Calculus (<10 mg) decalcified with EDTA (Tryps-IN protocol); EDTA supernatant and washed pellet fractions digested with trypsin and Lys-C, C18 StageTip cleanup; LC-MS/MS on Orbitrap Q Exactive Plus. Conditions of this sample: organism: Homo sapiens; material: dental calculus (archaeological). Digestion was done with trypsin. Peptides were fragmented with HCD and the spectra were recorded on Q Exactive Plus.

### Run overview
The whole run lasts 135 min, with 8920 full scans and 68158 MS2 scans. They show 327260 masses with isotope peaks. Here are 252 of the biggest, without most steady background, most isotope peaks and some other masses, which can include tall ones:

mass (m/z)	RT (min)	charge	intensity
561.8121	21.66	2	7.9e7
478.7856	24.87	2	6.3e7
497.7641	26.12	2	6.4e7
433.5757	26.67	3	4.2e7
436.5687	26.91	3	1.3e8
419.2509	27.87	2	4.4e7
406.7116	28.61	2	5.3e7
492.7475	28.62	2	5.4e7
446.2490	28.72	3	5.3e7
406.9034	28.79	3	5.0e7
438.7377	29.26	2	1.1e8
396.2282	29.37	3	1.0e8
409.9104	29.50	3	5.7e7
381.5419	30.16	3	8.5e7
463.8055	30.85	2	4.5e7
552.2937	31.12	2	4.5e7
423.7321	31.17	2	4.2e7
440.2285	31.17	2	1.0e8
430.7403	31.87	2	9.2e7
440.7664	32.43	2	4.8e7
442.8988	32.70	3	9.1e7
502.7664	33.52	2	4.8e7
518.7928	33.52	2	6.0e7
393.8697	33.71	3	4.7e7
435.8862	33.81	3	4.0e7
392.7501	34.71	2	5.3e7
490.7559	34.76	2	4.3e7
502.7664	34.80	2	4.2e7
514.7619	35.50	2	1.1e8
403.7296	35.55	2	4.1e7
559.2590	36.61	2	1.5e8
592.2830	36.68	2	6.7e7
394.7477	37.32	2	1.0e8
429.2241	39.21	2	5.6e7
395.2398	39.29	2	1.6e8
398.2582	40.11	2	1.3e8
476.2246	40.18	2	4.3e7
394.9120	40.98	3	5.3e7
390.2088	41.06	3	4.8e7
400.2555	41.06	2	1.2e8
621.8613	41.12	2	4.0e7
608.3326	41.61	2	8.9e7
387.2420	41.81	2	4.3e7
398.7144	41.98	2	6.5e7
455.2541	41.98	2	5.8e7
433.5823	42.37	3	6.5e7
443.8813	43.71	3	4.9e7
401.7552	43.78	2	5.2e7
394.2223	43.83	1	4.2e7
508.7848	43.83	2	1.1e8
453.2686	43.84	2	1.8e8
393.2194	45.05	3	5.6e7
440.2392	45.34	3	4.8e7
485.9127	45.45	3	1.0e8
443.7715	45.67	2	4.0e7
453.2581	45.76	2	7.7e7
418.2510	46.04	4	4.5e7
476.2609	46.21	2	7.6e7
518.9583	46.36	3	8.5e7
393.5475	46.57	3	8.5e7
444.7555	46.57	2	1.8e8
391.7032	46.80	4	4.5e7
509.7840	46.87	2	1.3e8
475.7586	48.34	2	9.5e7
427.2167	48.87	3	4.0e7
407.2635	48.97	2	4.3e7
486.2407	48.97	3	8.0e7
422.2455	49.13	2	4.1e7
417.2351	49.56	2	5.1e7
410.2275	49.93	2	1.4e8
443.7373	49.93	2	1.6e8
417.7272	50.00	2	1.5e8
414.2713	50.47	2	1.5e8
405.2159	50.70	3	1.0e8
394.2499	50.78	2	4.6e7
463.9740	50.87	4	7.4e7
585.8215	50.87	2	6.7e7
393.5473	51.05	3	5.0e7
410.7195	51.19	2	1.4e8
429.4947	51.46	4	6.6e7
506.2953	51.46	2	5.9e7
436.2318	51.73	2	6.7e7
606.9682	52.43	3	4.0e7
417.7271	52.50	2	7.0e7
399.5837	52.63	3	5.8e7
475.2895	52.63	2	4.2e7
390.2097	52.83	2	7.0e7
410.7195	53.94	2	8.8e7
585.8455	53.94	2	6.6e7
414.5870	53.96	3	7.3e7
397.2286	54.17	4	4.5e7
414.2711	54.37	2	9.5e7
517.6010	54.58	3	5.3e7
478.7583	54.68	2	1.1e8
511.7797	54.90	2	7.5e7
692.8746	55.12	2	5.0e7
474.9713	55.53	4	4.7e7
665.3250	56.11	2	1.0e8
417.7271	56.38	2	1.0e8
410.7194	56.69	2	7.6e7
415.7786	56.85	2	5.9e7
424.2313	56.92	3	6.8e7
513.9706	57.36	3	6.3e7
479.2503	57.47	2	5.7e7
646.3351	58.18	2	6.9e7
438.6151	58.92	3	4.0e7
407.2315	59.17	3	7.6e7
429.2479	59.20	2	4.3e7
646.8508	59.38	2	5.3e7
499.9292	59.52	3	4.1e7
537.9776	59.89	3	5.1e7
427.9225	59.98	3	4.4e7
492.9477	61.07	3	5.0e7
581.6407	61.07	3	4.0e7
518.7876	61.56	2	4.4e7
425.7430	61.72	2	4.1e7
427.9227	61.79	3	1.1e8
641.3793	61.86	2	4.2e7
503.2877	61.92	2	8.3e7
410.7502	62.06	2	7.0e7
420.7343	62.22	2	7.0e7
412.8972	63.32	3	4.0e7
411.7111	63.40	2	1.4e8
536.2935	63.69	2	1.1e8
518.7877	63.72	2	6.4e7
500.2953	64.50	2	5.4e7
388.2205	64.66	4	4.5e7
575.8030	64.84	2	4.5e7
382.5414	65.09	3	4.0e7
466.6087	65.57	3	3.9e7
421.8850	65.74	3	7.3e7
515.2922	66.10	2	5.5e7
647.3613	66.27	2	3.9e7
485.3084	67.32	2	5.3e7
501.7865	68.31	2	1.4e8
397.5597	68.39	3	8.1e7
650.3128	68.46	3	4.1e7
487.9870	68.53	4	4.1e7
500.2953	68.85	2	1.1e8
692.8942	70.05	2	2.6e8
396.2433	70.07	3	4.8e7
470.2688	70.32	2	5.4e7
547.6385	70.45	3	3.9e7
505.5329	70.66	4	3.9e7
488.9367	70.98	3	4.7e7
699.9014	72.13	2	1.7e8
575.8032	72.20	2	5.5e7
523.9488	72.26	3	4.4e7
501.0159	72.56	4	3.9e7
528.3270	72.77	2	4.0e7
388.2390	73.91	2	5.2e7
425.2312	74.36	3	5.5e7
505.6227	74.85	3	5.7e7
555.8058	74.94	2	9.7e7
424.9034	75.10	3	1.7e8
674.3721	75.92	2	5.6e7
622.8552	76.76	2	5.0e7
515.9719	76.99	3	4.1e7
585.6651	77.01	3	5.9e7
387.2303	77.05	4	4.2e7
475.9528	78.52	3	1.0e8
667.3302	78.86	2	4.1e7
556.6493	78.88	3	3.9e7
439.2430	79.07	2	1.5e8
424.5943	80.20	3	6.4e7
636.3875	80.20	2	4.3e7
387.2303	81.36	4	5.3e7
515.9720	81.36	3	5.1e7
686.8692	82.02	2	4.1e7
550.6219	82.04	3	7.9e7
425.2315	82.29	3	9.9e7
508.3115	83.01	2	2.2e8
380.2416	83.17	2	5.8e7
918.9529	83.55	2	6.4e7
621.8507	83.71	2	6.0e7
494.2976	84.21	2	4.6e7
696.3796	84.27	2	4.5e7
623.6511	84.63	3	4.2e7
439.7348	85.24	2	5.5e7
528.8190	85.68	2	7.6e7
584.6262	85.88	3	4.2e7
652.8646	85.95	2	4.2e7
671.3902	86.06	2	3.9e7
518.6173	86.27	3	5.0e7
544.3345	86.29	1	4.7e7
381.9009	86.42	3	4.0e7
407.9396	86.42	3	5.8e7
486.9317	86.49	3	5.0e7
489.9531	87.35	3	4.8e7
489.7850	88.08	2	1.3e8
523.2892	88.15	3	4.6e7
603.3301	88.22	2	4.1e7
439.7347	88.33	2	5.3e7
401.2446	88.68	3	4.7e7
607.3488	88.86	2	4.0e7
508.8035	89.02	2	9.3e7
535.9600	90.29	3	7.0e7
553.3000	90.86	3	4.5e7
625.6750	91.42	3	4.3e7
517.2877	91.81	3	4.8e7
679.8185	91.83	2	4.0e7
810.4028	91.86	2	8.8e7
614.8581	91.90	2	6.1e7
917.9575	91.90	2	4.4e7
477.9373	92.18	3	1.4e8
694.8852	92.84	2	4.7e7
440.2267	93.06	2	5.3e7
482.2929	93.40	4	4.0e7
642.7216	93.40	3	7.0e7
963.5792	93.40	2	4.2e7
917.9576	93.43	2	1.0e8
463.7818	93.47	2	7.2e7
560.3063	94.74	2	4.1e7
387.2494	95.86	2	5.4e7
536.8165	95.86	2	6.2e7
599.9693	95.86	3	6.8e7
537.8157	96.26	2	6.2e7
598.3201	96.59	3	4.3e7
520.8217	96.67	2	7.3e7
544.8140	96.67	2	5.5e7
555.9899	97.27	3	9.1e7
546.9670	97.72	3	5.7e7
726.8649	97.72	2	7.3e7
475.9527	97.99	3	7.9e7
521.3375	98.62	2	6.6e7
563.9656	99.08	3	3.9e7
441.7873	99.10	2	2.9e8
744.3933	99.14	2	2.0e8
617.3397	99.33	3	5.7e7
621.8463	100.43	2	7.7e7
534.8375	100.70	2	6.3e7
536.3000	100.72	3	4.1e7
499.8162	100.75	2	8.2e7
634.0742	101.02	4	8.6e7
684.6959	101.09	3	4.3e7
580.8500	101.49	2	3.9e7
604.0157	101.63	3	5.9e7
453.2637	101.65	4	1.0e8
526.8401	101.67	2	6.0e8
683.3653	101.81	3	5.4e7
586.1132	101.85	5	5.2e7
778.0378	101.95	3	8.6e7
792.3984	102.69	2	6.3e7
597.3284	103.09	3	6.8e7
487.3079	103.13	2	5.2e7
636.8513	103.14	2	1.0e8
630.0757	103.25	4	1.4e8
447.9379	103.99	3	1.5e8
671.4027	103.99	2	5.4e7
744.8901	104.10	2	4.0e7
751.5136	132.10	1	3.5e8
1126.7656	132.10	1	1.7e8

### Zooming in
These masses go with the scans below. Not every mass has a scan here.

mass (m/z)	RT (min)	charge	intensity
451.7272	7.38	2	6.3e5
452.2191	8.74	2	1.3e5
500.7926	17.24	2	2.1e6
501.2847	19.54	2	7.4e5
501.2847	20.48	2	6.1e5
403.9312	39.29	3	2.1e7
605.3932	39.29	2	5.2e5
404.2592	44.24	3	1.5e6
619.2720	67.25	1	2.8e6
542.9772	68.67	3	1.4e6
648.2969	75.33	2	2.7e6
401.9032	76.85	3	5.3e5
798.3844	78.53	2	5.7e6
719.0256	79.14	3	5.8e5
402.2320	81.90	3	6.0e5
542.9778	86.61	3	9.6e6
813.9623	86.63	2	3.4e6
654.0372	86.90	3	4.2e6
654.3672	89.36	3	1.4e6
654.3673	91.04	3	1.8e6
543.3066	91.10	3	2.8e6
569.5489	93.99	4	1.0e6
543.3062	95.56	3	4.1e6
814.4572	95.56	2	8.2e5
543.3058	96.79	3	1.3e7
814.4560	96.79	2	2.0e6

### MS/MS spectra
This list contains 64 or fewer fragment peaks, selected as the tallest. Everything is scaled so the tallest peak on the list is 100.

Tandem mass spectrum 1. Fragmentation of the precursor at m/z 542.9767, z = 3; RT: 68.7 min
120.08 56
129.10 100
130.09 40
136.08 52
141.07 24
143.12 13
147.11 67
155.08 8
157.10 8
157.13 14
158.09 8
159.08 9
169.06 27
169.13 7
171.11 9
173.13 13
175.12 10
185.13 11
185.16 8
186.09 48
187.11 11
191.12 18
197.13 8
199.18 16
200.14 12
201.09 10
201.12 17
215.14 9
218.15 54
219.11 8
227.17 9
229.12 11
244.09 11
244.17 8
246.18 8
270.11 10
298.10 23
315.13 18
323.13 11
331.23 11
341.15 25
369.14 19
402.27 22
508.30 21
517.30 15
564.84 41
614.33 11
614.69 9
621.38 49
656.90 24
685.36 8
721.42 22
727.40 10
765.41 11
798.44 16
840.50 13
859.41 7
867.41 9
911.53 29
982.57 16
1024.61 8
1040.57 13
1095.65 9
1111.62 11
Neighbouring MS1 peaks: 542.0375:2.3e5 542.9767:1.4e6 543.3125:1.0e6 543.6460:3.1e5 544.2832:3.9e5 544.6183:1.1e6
What each peak is:
mz,ion
129.10,y_1-H2O
130.09,y_1-NH3
147.11,y_1
157.13,int(AL-CO)
158.09,a_2
169.06,b_2-NH3
185.13,int(AL)
186.09,b_2
197.13,int(LT-H2O)
199.18,int(LL-CO)
200.14,y_2-H2O
201.09,int(EA)
201.12,y_2-NH3
215.14,int(LT)
218.15,y_2
227.17,int(LL)
229.12,int(LD)
244.09,int(NE)
298.10,b_3-NH3
315.13,b_3
331.23,y_3
369.14,b_4-NH3
402.27,y_4
508.30,y_9^2+
517.30,y_5
564.84,y_10^2+
621.38,y_11^2+
656.90,y_12^2+
721.42,y_13^2+
Suggested sequence: ANEALLTRQLDAIAK 99%

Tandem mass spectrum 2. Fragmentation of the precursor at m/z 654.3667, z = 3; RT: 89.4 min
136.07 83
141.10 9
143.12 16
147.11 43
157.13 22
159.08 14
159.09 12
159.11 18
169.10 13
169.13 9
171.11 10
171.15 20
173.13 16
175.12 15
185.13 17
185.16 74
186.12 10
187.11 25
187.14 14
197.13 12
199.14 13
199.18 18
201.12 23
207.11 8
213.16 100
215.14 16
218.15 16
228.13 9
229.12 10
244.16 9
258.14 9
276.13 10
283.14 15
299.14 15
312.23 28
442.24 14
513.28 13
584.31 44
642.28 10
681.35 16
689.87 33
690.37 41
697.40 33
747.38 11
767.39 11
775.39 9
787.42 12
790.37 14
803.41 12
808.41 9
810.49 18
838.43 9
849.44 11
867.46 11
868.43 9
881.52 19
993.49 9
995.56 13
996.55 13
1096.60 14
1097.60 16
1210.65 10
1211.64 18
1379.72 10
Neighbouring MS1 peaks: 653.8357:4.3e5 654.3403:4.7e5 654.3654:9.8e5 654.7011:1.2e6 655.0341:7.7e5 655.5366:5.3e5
What each peak is:
mz,ion
141.10,int(PA-CO)
147.11,y_1
157.13,int(AL-CO)
159.08,int(AS)
169.10,int(PA)
171.15,int(VV-CO)
185.13,int(AL)
185.16,a_2
199.14,int(VV)
201.12,y_2-NH3
213.16,b_2
218.15,y_2
283.14,int(NPA)
312.23,b_3
442.24,y_4
513.28,y_5
584.31,y_6
681.35,y_14-H2O^2+
690.37,y_14^2+
697.40,y_7
747.38,y_15^2+
767.39,y_16-NH3^2+
810.49,y_8
881.52,y_9
995.56,y_10
1096.60,y_11
1211.64,y_12
1379.72,y_14
Suggested sequence: VLVVGNPAN(+0.98)TNALIAASHAK 55%; else VLVVGNPANTN(+0.98)ALIAASHAK 40%
Positional isomers that this scan does not fully resolve.

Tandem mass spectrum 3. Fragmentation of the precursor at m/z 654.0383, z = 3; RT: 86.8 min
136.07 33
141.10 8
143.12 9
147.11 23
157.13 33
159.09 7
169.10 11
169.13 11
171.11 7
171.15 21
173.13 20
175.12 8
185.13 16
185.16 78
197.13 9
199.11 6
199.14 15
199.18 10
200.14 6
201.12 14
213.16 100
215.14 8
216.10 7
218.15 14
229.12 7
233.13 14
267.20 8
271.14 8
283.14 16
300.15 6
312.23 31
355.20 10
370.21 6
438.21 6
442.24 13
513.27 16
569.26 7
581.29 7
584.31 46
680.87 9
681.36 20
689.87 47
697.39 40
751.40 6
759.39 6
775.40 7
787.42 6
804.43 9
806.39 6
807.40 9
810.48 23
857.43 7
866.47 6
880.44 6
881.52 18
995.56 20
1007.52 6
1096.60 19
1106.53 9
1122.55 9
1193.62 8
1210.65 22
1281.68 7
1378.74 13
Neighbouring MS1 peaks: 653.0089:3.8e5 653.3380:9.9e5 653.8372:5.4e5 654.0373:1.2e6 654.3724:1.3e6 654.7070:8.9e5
What each peak is:
mz,ion
141.10,int(PA-CO)
147.11,y_1
157.13,int(AL-CO)
169.10,int(PA)
171.15,int(VV-CO)
185.13,int(AL)
185.16,a_2
199.14,int(VV)
200.14,y_2-H2O
201.12,y_2-NH3
213.16,b_2
216.10,int(NT)
218.15,y_2
271.14,int(VGN)
283.14,int(NPA)
312.23,b_3
355.20,y_3
442.24,y_4
513.27,y_5
584.31,y_6
680.87,y_14-H2O^2+
681.36,y_14-NH3^2+
689.87,y_14^2+
697.39,y_7
775.40,y_16^2+
810.48,y_8
881.52,y_9
995.56,y_10
1096.60,y_11
1193.62,y_12-NH3
1210.65,y_12
1281.68,y_13
1378.74,y_14
Suggested sequence: VLVVGNPANTNALIAASHAK 99%

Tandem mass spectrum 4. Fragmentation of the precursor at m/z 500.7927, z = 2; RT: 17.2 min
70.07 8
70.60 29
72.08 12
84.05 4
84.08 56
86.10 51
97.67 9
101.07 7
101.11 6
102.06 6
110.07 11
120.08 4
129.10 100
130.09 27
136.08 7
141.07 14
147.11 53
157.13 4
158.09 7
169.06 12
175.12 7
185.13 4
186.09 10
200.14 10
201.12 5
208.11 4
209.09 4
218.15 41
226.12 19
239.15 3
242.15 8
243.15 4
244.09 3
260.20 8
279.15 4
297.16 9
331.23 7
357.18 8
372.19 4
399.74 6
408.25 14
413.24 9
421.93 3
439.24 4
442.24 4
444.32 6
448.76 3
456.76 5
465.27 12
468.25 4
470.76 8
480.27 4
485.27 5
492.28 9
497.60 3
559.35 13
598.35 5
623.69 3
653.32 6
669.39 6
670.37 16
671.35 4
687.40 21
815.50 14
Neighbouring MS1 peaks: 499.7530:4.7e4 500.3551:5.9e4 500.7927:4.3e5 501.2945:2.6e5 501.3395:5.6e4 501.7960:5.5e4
What each peak is:
mz,ion
84.05,imm(Q-NH3)
84.08,imm(K-NH3)
86.10,imm(L/I)
101.07,imm(Q)
101.11,imm(K)
129.10,y_1-H2O
130.09,y_1-NH3
147.11,y_1
157.13,int(IA-CO)
158.09,a_2
169.06,b_2-NH3
185.13,int(IA)
186.09,b_2
200.14,y_2-H2O
201.12,y_2-NH3
218.15,y_2
243.15,int(NK)
244.09,int(QD)
297.16,b_3-NH3
331.23,y_3
357.18,int(QDL)
372.19,int(KQD)
399.74,y_7-NH3^2+
408.25,y_7^2+
442.24,b_4
444.32,y_4
456.76,y_8-NH3^2+
465.27,y_8^2+
485.27,int(KQDL)
492.28,prec-NH3^2+
559.35,y_5
653.32,b_6-NH3
669.39,y_6-H2O
687.40,y_6
815.50,y_7
Suggested sequence: ANKQDLIAK 99%

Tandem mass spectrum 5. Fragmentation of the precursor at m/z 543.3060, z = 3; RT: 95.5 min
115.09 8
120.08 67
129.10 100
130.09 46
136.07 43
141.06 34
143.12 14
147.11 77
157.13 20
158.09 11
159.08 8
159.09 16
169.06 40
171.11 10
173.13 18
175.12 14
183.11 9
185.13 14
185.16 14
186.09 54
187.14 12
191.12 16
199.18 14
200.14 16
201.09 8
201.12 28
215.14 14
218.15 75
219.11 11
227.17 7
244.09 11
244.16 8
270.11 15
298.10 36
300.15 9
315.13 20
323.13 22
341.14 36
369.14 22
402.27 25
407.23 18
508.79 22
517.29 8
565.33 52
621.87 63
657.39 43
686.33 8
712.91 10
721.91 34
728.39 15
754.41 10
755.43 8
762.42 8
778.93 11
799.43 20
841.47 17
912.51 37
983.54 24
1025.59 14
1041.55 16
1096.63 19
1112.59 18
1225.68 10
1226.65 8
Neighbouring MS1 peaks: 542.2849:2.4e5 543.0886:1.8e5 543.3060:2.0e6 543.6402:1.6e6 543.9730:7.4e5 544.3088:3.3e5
Against scan 1, the neutral mass is about 0.99 Da heavier. Recurring here: scan 1's b_2, b_3, y_1, y_2, y_4 and y_5. Shifted by that mass, divided by the ion's charge: scan 1's y_9^2+ to 508.79, y_10^2+ to 565.33, y_11^2+ to 621.87, y_12^2+ to 657.39, y_13^2+ to 721.91.
What each peak is:
mz,ion
129.10,y_1-H2O
130.09,y_1-NH3
147.11,y_1
157.13,int(AL-CO)
158.09,a_2
169.06,b_2-NH3
185.13,int(AL)
186.09,b_2
187.14,int(LT-CO)
199.18,int(LL-CO)
200.14,y_2-H2O
201.09,int(EA)
201.12,y_2-NH3
215.14,int(LT)
218.15,y_2
227.17,int(LL)
244.09,int(NE)
298.10,b_3-NH3
300.15,int(LDA)
315.13,b_3
369.14,b_4-NH3
402.27,y_4
508.79,y_9^2+
517.29,y_5
565.33,y_10^2+
621.87,y_11^2+
657.39,y_12^2+
712.91,y_13-H2O^2+
721.91,y_13^2+
778.93,y_14^2+
Suggested sequence: ANEALLTRQ(+0.98)LDAIAK 95%

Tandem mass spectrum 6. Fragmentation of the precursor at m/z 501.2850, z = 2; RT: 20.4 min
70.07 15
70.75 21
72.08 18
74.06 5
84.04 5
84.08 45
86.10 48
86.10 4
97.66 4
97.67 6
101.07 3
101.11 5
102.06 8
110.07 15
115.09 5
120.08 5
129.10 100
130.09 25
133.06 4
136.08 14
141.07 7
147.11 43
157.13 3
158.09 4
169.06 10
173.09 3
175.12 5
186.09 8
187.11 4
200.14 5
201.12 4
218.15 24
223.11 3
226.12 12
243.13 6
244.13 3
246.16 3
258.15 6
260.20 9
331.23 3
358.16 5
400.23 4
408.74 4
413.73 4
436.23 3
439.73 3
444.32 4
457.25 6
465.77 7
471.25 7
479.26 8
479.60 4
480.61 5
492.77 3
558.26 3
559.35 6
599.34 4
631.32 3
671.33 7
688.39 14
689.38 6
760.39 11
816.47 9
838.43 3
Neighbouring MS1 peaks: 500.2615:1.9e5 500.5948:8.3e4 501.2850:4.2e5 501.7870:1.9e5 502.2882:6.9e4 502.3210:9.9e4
Compared with scan 4, the neutral mass is about 0.98 Da heavier. Shared peaks include that scan's b_2, y_1, y_2, y_3, y_4 and y_5. Shifted by that mass, divided by the ion's charge: that scan's y_6 to 688.39, y_7^2+ to 408.74, y_8^2+ to 465.77.
What each peak is:
mz,ion
84.08,imm(K-NH3)
86.10,imm(L/I)
101.11,imm(K)
129.10,y_1-H2O
130.09,y_1-NH3
147.11,y_1
158.09,a_2
169.06,b_2-NH3
186.09,b_2
200.14,y_2-H2O
201.12,y_2-NH3
218.15,y_2
331.23,y_3
358.16,int(Q(+0.98)DL)
400.23,y_7-NH3^2+
408.74,y_7^2+
444.32,y_4
457.25,y_8-NH3^2+
465.77,y_8^2+
471.25,int(Q(+0.98)DLI)
492.77,prec-NH3^2+
558.26,b_5
559.35,y_5
671.33,b_6
688.39,y_6
838.43,b_8-NH3
Suggested sequence: ANKQ(+0.98)DLIAK 99%

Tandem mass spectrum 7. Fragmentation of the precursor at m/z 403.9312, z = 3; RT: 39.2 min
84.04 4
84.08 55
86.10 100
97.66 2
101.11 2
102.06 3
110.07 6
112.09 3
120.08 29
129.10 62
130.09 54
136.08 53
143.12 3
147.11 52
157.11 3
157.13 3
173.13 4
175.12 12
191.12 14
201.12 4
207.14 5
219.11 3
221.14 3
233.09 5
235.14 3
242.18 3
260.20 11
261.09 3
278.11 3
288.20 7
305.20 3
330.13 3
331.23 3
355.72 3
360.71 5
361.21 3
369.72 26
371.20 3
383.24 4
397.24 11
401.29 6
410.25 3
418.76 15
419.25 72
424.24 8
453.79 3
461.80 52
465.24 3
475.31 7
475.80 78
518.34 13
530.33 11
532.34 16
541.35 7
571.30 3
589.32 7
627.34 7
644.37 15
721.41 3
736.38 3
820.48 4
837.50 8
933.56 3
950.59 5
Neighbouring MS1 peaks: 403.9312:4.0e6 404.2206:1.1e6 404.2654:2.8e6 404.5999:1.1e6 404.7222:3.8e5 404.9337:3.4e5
What each peak is:
mz,ion
84.04,imm(Q-NH3)
84.08,imm(K-NH3)
86.10,imm(L/I)
101.11,imm(K)
112.09,imm(R-NH3)
129.10,y_1-H2O
130.09,y_1-NH3
147.11,y_1
157.11,b_2^2+
173.13,int(VT-CO)
201.12,int(VT)
221.14,b_3^2+
242.18,y_2-H2O
260.20,y_2
360.71,b_6-H2O^2+
361.21,b_6-NH3^2+
369.72,b_6^2+
397.24,int(PVTV)
410.25,b_7-H2O^2+
419.25,b_7^2+
424.24,b_3-NH3
475.80,b_8^2+
518.34,y_9-H2O^2+
532.34,b_9^2+
721.41,b_6-NH3
820.48,b_7-NH3
837.50,b_7
933.56,b_8-NH3
950.59,b_8
Suggested sequence: RRQPVTVLLK 99%

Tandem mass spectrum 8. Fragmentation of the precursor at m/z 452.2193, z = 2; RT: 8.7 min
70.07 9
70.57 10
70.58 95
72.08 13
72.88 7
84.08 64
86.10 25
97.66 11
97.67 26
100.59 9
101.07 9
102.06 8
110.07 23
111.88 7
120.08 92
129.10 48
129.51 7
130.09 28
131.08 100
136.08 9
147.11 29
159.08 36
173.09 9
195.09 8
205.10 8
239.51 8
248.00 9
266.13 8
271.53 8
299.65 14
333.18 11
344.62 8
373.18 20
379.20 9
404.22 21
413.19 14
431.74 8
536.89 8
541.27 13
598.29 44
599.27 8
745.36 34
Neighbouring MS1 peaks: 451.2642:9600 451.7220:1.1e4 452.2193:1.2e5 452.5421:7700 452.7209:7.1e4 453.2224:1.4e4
What each peak is:
mz,ion
84.08,imm(K-NH3)
110.07,imm(H)
120.08,imm(F)
129.10,y_1-H2O
130.09,y_1-NH3
131.08,a_2
147.11,y_1
159.08,b_2
195.09,int(GH)
205.10,int(FG)
266.13,int(GHA)
299.65,y_6^2+
333.18,y_3
373.18,y_7^2+
404.22,y_4
413.19,int(AFGH)
541.27,y_5
598.29,y_6
745.36,y_7
Suggested sequence: SAFGHAGQ(+0.98)K 98%

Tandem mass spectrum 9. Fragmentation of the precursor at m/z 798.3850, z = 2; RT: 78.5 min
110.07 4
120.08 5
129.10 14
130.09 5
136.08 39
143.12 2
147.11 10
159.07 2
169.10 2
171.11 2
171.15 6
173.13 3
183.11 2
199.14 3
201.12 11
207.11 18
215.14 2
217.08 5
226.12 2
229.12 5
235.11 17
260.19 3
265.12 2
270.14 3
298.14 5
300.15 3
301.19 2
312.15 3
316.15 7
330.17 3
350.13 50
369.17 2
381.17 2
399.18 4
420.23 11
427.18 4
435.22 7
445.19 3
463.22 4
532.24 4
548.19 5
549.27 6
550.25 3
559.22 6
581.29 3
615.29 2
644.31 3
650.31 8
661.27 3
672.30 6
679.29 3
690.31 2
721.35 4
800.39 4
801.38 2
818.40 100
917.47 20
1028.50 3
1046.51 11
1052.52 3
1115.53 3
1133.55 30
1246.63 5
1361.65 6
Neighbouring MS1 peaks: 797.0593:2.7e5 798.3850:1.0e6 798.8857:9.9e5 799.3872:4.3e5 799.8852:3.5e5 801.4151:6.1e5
What each peak is:
mz,ion
129.10,y_1-H2O
130.09,y_1-NH3
136.08,imm(Y)
147.11,y_1
169.10,int(PA)
173.13,int(LS-CO)
183.11,int(LS-H2O)
201.12,int(LS)
207.11,a_2
217.08,int(SE)
229.12,int(DL)
235.11,b_2
260.19,y_2
270.14,int(PAT)
298.14,int(DLS-H2O)
300.15,int(ADL)
312.15,int(LSE-H2O)
316.15,int(DLS)
330.17,int(LSE)
350.13,b_3
399.18,int(PATE)
420.23,y_3
435.22,a_4
445.19,int(DLSE)
463.22,b_4
532.24,b_5-H2O
549.27,y_4
559.22,int(PATEC(+57.02))
650.31,y_5
661.27,b_6-H2O
672.30,int(PATEC(+57.02)L)
679.29,b_6
721.35,y_6
800.39,y_7-H2O
801.38,y_7-NH3
818.40,y_7
917.47,y_8
1028.50,y_9-H2O
1046.51,y_9
1115.53,y_10-H2O
1133.55,y_10
1246.63,y_11
1361.65,y_12
Suggested sequence: YADLSEVPATEC(+57.02)LK 99%

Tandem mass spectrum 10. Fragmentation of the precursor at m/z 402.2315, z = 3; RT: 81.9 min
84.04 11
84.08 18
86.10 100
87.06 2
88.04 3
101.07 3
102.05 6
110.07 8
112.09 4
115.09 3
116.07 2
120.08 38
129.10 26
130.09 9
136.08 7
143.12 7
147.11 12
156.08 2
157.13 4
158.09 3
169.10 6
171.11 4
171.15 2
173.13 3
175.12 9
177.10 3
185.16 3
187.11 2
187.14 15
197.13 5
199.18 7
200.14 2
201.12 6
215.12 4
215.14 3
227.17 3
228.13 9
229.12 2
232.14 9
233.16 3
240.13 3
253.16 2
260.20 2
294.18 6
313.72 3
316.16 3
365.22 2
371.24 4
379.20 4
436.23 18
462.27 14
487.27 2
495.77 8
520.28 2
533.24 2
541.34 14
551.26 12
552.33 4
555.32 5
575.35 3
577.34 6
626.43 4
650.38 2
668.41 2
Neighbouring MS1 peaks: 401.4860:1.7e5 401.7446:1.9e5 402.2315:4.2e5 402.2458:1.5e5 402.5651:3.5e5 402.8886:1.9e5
What each peak is:
mz,ion
86.10,imm(L/I)
112.09,imm(R-NH3)
120.08,imm(F)
143.12,int(IG-CO)
158.09,y_1-NH3
171.11,int(IG)
175.12,y_1
187.14,a_2
197.13,b_2-H2O
201.12,int(IN(+0.98)-CO)
215.12,y_2-NH3
215.14,b_2
229.12,int(IN(+0.98))
232.14,y_2
371.24,b_3
379.20,y_3
436.23,y_4
487.27,y_9-NH3^2+
495.77,y_9^2+
541.34,b_5
551.26,y_5
Suggested sequence: TIRIGIN(+0.98)GFGR 99%

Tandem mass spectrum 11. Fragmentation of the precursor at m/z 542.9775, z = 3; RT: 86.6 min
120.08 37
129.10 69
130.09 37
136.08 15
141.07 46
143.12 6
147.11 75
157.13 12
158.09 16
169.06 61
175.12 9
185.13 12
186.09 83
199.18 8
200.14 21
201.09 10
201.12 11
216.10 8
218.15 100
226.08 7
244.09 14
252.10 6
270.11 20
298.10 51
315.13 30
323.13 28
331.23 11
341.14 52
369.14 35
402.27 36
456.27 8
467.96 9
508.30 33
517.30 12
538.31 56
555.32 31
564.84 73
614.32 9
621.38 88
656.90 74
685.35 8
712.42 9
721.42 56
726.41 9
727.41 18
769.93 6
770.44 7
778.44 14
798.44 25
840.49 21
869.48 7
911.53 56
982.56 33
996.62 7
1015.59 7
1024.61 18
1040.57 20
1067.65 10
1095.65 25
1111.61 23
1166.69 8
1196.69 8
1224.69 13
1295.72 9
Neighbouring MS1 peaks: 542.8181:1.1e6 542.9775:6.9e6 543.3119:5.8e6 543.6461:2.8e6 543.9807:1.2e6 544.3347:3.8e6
Same precursor as scan 1, but 18 min later. Shared peaks include that scan's y_3, y_4, y_5, y_9^2+, y_10^2+, y_11^2+, y_12^2+ and y_13^2+.
What each peak is:
mz,ion
129.10,y_1-H2O
130.09,y_1-NH3
147.11,y_1
157.13,int(AL-CO)
158.09,a_2
169.06,b_2-NH3
185.13,int(AL)
186.09,b_2
200.14,y_2-H2O
201.09,int(EA)
201.12,y_2-NH3
216.10,int(NE-CO)
218.15,y_2
226.08,int(NE-H2O)
244.09,int(NE)
298.10,b_3-NH3
315.13,b_3
331.23,y_3
369.14,b_4-NH3
402.27,y_4
508.30,y_9^2+
517.30,y_5
564.84,y_10^2+
621.38,y_11^2+
656.90,y_12^2+
712.42,y_13-H2O^2+
721.42,y_13^2+
769.93,y_14-NH3^2+
778.44,y_14^2+
869.48,b_8
1015.59,y_9
Suggested sequence: ANEALLTRQLDAIAK 99%

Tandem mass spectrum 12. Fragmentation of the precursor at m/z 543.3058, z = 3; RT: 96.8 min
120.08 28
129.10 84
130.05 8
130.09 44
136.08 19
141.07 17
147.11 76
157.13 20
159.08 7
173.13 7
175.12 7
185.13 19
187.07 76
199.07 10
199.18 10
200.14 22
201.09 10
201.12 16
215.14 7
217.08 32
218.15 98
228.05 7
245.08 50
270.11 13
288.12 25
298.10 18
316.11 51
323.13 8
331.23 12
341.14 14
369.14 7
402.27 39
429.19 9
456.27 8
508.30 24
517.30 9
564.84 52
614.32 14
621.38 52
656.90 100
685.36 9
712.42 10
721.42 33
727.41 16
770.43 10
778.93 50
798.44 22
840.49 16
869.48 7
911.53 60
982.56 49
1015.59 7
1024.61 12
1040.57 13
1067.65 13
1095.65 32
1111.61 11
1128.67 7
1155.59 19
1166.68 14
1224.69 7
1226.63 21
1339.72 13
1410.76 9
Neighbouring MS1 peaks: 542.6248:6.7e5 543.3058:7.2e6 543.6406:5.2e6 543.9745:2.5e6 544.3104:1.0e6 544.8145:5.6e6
The same precursor as scan 5. A modification may sit on another residue here, which would move the fragments between the two sites. The peaks in common include scan 5's y_1, y_2, y_4, y_5 and y_14^2+.
What each peak is:
mz,ion
129.10,y_1-H2O
130.09,y_1-NH3
147.11,y_1
157.13,int(AL-CO)
159.08,a_2
185.13,int(AL)
187.07,b_2
200.14,y_2-H2O
201.09,int(EA)
201.12,y_2-NH3
215.14,int(LT)
217.08,int(N(+0.98)E-CO)
218.15,y_2
245.08,int(N(+0.98)E)
288.12,a_3
298.10,b_3-H2O
316.11,b_3
331.23,y_3
369.14,b_4-H2O
402.27,y_4
429.19,int(N(+0.98)EAL)
508.30,y_9^2+
517.30,y_5
564.84,y_10^2+
621.38,y_11^2+
656.90,y_12^2+
712.42,y_13-H2O^2+
721.42,y_13^2+
770.43,y_14-NH3^2+
778.93,y_14^2+
1015.59,y_9
1111.61,b_10
1128.67,y_10
1226.63,b_11
1410.76,b_13
Suggested sequence: AN(+0.98)EALLTRQLDAIAK 99%

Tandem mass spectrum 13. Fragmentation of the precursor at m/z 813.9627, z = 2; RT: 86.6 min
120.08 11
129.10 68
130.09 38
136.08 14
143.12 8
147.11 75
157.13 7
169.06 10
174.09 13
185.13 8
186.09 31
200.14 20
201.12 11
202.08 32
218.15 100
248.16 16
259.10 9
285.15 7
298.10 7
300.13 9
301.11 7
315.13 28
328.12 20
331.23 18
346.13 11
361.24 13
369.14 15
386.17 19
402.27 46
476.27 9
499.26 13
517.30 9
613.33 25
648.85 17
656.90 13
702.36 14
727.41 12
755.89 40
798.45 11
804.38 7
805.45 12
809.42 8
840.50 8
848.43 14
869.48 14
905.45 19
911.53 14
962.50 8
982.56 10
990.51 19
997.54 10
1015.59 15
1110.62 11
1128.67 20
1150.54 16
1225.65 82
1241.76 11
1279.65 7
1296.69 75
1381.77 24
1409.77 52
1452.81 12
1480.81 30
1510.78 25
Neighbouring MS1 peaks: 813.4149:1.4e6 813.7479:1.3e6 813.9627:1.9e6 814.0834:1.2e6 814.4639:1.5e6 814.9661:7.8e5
The same neutral mass as scan 11, at another charge and at about the same time. The peaks in common include scan 11's b_8, y_1, y_2, y_3, y_4, y_5, y_9 and y_12^2+.
What each peak is:
mz,ion
129.10,y_1-H2O
130.09,y_1-NH3
147.11,y_1
157.13,int(AL-CO)
169.06,b_2-NH3
185.13,int(AL)
186.09,b_2
200.14,y_2-H2O
201.12,y_2-NH3
218.15,y_2
298.10,b_3-NH3
315.13,b_3
331.23,y_3
369.14,b_4-NH3
386.17,b_4
402.27,y_4
517.30,y_5
613.33,b_11^2+
648.85,b_12^2+
656.90,y_12^2+
805.45,prec-NH3^2+
869.48,b_8
997.54,b_9
1015.59,y_9
1110.62,b_10
1128.67,y_10
1225.65,b_11
1241.76,y_11
1279.65,b_12-NH3
1296.69,b_12
1381.77,a_13
1409.77,b_13
1452.81,a_14
1480.81,b_14
Suggested sequence: ANEALLTRQLDAIAK 99%

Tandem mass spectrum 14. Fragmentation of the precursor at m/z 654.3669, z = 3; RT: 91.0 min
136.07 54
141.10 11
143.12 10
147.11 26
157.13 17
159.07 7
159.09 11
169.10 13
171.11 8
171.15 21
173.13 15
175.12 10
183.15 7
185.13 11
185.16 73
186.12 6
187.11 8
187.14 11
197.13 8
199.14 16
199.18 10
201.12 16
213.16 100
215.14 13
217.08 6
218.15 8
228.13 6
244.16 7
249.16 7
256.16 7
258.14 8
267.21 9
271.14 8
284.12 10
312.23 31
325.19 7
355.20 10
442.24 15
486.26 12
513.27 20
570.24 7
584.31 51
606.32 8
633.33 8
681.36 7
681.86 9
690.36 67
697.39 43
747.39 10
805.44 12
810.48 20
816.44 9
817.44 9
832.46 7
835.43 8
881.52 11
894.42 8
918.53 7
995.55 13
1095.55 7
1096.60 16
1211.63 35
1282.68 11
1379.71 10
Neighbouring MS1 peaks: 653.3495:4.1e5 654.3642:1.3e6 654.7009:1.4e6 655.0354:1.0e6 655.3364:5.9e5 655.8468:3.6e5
Relative to scan 3, this peptide measures about 0.99 Da heavier. The peaks in common include that scan's y_4, y_5, y_6, y_7, y_8, y_9, y_10 and y_11. Moved by the same mass, divided by the ion's charge: that scan's y_12 to 1211.63, y_14 to 1379.71, y_14^2+ to 690.36.
What each peak is:
mz,ion
141.10,int(PA-CO)
147.11,y_1
157.13,int(AL-CO)
159.07,int(AS)
169.10,int(PA)
171.15,int(VV-CO)
185.13,int(AL)
185.16,a_2
199.14,int(VV)
201.12,y_2-NH3
213.16,b_2
217.08,int(N(+0.98)T)
218.15,y_2
256.16,int(VVG)
271.14,int(VGN)
284.12,int(PAN(+0.98))
312.23,b_3
355.20,y_3
442.24,y_4
513.27,y_5
570.24,int(PAN(+0.98)TNA)
584.31,y_6
606.32,y_12^2+
681.36,y_14-H2O^2+
681.86,y_14-NH3^2+
690.36,y_14^2+
697.39,y_7
747.39,y_15^2+
810.48,y_8
881.52,y_9
995.55,y_10
1096.60,y_11
1211.63,y_12
1379.71,y_14
Suggested sequence: VLVVGNPAN(+0.98)TNALIAASHAK 99%

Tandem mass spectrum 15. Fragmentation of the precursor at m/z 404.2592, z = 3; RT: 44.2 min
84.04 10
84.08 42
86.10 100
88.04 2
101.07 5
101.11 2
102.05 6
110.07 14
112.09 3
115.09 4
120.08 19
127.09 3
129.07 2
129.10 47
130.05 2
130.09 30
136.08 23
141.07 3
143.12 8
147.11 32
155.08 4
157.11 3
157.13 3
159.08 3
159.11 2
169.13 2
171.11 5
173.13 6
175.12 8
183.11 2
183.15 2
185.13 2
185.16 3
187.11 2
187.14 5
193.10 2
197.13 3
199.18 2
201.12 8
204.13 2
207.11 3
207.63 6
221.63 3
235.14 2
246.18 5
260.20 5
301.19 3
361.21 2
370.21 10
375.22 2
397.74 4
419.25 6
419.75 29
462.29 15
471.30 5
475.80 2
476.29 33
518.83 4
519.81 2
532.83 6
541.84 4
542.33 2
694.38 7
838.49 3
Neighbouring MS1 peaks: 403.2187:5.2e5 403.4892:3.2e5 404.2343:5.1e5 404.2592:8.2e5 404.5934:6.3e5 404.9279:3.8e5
Against scan 7, this peptide measures about 0.98 Da heavier. Shared peaks include scan 7's b_2^2+, y_1 and y_2. Shifted by that mass, divided by the ion's charge: scan 7's b_3^2+ to 221.63, b_6^2+ to 370.21, b_7 to 838.49, b_7^2+ to 419.75, b_8^2+ to 476.29.
What each peak is:
mz,ion
84.08,imm(K-NH3)
86.10,imm(L/I)
101.11,imm(K)
112.09,imm(R-NH3)
129.10,y_1-H2O
130.09,y_1-NH3
147.11,y_1
157.11,b_2^2+
169.13,int(PV-CO)
173.13,int(VT-CO)
183.11,int(VT-H2O)
187.14,y_3^2+
197.13,int(PV)
201.12,int(VT)
221.63,b_3^2+
260.20,y_2
361.21,b_6-H2O^2+
370.21,b_6^2+
419.75,b_7^2+
476.29,b_8^2+
518.83,y_9-H2O^2+
532.83,b_9^2+
838.49,b_7
Suggested sequence: RRQ(+0.98)PVTVLLK 98%

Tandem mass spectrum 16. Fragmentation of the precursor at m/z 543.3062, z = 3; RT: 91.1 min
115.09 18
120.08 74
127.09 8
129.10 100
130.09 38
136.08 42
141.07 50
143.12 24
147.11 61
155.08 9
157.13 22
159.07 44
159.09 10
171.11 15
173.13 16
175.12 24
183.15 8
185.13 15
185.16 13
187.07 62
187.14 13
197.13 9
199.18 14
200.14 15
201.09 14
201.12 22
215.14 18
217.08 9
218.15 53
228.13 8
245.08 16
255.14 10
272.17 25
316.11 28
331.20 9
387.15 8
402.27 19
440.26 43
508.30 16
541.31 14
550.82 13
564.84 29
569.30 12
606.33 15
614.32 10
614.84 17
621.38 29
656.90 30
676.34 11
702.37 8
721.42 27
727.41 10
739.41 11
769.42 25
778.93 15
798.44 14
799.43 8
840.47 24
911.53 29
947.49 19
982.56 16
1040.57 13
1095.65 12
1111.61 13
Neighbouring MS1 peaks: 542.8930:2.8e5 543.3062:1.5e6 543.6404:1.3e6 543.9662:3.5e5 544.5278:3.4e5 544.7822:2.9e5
Same precursor as scan 5, but 4 min earlier. A modification may sit on another residue here, which would move the fragments between the two sites. The peaks in common include that scan's y_1, y_2, y_4 and y_14^2+.
What each peak is:
mz,ion
129.10,y_1-H2O
130.09,y_1-NH3
147.11,y_1
159.07,a_2
187.07,b_2
200.14,y_2-H2O
201.12,y_2-NH3
218.15,y_2
316.11,b_3
387.15,b_4
402.27,y_4
508.30,y_9^2+
564.84,y_10^2+
621.38,y_11^2+
656.90,y_12^2+
721.42,y_13^2+
778.93,y_14^2+
1111.61,b_10
Suggested sequence: AN(+0.98)EALLTRQLDAIAK 99%

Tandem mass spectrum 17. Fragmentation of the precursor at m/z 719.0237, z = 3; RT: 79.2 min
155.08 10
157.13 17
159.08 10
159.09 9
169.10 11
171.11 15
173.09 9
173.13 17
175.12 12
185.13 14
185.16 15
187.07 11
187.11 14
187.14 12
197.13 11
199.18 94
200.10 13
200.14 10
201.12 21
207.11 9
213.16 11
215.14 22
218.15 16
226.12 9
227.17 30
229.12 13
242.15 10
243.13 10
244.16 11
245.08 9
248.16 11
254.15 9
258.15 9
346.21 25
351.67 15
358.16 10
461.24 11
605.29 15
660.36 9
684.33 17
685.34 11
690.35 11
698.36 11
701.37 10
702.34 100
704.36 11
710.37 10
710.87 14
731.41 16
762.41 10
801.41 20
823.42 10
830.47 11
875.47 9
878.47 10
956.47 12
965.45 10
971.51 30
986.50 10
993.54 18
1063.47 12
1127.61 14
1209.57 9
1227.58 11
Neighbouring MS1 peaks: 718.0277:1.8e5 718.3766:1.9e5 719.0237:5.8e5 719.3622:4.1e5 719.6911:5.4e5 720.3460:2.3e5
What each peak is:
mz,ion
155.08,int(PG)
159.08,int(AD-CO)
171.11,int(GI)
185.16,int(IV-CO)
187.07,int(AD)
197.13,int(VP)
199.18,a_2
200.10,int(GAA)
200.14,y_2-H2O
201.12,y_2-NH3
213.16,int(IV)
215.14,int(IE-CO)
218.15,y_2
227.17,b_2
243.13,int(IE)
245.08,int(ED)
254.15,int(VPG)
346.21,y_4
351.67,y_8^2+
358.16,int(IED)
461.24,y_5
605.29,y_7
684.33,y_8-H2O
690.35,y_15^2+
702.34,y_8
801.41,y_9
971.51,y_11
1127.61,y_13
Suggested sequence: LIEDYAADHGVGIVPGSDGAAK 90%

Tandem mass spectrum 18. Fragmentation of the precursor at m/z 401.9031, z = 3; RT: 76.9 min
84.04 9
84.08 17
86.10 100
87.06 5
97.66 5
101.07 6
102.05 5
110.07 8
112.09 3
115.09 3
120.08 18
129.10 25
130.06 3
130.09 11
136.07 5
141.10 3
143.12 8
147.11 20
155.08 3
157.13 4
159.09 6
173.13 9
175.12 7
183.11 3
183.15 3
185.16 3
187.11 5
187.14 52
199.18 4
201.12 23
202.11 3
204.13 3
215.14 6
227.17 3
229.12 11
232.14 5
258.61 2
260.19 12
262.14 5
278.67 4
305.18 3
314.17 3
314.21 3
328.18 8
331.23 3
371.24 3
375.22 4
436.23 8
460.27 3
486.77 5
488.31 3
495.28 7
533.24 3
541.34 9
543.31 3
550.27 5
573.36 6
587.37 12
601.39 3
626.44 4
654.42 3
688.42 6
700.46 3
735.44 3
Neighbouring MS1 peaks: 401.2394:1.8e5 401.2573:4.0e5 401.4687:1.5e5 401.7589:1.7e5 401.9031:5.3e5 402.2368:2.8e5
Compared with scan 10, this peptide measures about 0.99 Da lighter. Recurring here: that scan's b_2, b_3, b_5, y_1, y_2 and y_4. Shifted by that mass, divided by the ion's charge: that scan's y_5 to 550.27, y_9^2+ to 495.28.
What each peak is:
mz,ion
86.10,imm(L/I)
87.06,imm(N)
112.09,imm(R-NH3)
120.08,imm(F)
175.12,y_1
187.14,a_2
215.14,b_2
232.14,y_2
371.24,b_3
436.23,y_4
486.77,y_9-NH3^2+
495.28,y_9^2+
533.24,y_5-NH3
541.34,b_5
543.31,y_10-NH3^2+
550.27,y_5
654.42,b_6
Suggested sequence: TIRIGINGFGR 99%

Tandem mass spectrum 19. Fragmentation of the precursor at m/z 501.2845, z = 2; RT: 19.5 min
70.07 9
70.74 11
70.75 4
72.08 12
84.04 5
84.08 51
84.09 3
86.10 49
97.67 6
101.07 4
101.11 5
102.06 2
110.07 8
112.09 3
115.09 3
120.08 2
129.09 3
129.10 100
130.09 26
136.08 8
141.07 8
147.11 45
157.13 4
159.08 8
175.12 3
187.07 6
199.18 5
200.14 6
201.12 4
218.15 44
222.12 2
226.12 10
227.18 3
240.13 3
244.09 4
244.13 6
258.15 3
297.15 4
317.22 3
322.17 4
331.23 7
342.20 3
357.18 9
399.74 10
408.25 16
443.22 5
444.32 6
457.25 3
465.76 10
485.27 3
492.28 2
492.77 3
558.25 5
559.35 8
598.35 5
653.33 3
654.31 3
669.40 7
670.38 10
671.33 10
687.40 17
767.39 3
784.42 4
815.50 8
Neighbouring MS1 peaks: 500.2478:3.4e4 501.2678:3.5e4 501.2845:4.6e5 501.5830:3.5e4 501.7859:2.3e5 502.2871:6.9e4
Same precursor as scan 6. A modification may sit on another residue here, which would move the fragments between the two sites. Shared peaks include scan 6's b_5, b_6, y_1, y_2, y_3, y_4, y_5 and y_8^2+.
What each peak is:
mz,ion
84.04,imm(Q-NH3)
84.08,imm(K-NH3)
86.10,imm(L/I)
101.07,imm(Q)
101.11,imm(K)
129.10,y_1-H2O
130.09,y_1-NH3
147.11,y_1
159.08,a_2
187.07,b_2
199.18,int(LI-CO)
200.14,y_2-H2O
201.12,y_2-NH3
218.15,y_2
227.18,int(LI)
244.09,int(QD)
244.13,int(N(+0.98)K)
297.15,b_3-H2O
331.23,y_3
342.20,int(DLI)
357.18,int(QDL)
399.74,y_7-NH3^2+
408.25,y_7^2+
443.22,b_4
444.32,y_4
457.25,y_8-NH3^2+
465.76,y_8^2+
485.27,int(KQDL)
492.28,prec-H2O^2+
492.77,prec-NH3^2+
558.25,b_5
559.35,y_5
653.33,b_6-H2O
654.31,b_6-NH3
669.40,y_6-H2O
670.38,y_6-NH3
671.33,b_6
687.40,y_6
767.39,b_7-NH3
784.42,b_7
815.50,y_7
Suggested sequence: AN(+0.98)KQDLIAK 99%

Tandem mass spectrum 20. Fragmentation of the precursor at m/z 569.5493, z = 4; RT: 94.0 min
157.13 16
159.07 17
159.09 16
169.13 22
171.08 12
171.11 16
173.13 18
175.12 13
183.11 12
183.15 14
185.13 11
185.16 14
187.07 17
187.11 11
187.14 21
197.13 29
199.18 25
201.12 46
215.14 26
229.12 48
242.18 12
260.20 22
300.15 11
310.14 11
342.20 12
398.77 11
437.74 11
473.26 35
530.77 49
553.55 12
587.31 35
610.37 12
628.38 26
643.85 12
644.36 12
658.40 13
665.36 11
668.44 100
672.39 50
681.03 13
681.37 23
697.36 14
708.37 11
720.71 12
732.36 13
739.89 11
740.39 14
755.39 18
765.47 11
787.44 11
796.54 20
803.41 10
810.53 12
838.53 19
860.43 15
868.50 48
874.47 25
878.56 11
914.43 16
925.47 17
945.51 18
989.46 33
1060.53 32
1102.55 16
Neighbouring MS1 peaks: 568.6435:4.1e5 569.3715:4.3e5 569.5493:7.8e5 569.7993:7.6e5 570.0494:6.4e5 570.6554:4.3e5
What each peak is:
mz,ion
171.08,b_2-CH4SO
242.18,y_2-H2O
260.20,y_2
300.15,int(GEL)
310.14,b_5^2+
342.20,int(LID)
437.74,y_9^2+
473.26,y_10^2+
530.77,y_11^2+
553.55,prec-CH4SO^4+
587.31,y_12^2+
643.85,y_13^2+
658.40,y_7
681.03,y_20^3+
681.37,y_20^3+ 13C
708.37,y_14^2+
732.36,b_6
787.44,y_8
803.41,b_7
860.43,b_8
874.47,y_9
925.47,b_9-CH4SO
945.51,y_10
989.46,b_9
1060.53,y_11
1102.55,b_10
Suggested sequence: SM(+15.99)DLRLAGELIDASEGRGGALK 99%

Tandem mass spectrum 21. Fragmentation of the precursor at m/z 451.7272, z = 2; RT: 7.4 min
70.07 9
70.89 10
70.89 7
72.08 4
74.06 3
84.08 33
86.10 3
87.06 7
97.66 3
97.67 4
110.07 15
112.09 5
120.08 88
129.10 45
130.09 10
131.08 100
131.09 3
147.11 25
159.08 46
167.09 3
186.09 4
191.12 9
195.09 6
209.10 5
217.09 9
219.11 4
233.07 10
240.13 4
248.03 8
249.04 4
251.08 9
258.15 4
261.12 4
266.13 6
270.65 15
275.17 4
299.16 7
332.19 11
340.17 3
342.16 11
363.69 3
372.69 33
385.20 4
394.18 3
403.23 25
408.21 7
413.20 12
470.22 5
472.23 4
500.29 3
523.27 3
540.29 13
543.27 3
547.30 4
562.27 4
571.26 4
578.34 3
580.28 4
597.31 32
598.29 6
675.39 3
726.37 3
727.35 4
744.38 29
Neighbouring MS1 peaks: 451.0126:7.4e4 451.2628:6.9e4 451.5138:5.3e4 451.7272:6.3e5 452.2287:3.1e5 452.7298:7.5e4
Compared with scan 8, the neutral mass is about 0.98 Da lighter. Recurring here: that scan's b_2 and y_1. Shifted by that mass, divided by the ion's charge: that scan's y_3 to 332.19, y_4 to 403.23, y_5 to 540.29, y_6 to 597.31, y_6^2+ to 299.16.
What each peak is:
mz,ion
84.08,imm(K-NH3)
110.07,imm(H)
120.08,imm(F)
129.10,y_1-H2O
130.09,y_1-NH3
131.08,a_2
147.11,y_1
159.08,b_2
167.09,int(GH-CO)
186.09,int(GQ)
191.12,int(AF-CO)
195.09,int(GH)
209.10,int(HA)
219.11,int(AF)
258.15,y_2-NH3
266.13,int(GHA)
270.65,y_5^2+
275.17,y_2
299.16,y_6^2+
332.19,y_3
342.16,int(FGH)
372.69,y_7^2+
394.18,int(HAGQ)
403.23,y_4
408.21,y_8^2+
413.20,int(AFGH)
540.29,y_5
543.27,a_6
571.26,b_6
580.28,y_6-NH3
597.31,y_6
727.35,y_7-NH3
744.38,y_7
Suggested sequence: SAFGHAGQK 99%

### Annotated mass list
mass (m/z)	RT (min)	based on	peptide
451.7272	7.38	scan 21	SAFGHAGQK
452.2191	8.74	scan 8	SAFGHAGQ(+0.98)K
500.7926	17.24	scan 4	ANKQDLIAK
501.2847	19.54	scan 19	AN(+0.98)KQDLIAK
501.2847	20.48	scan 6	ANKQ(+0.98)DLIAK
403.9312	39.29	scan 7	RRQPVTVLLK
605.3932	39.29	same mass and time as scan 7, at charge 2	RRQPVTVLLK
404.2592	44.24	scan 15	RRQ(+0.98)PVTVLLK
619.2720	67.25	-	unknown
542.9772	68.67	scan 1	ANEALLTRQLDAIAK
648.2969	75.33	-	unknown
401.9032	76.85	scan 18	TIRIGINGFGR
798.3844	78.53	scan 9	YADLSEVPATEC(+57.02)LK
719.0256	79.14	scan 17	LIEDYAADHGVGIVPGSDGAAK
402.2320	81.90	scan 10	TIRIGIN(+0.98)GFGR
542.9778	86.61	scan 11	ANEALLTRQLDAIAK
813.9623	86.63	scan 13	ANEALLTRQLDAIAK
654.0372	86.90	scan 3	VLVVGNPANTNALIAASHAK
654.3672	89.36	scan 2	VLVVGNPAN(+0.98)TNALIAASHAK (site uncertain)
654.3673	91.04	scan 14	VLVVGNPAN(+0.98)TNALIAASHAK
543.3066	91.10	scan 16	AN(+0.98)EALLTRQLDAIAK
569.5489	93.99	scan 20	SM(+15.99)DLRLAGELIDASEGRGGALK
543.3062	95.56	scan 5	ANEALLTRQ(+0.98)LDAIAK
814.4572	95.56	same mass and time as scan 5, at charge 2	ANEALLTRQ(+0.98)LDAIAK
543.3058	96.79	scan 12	AN(+0.98)EALLTRQLDAIAK
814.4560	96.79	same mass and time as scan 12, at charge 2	AN(+0.98)EALLTRQLDAIAK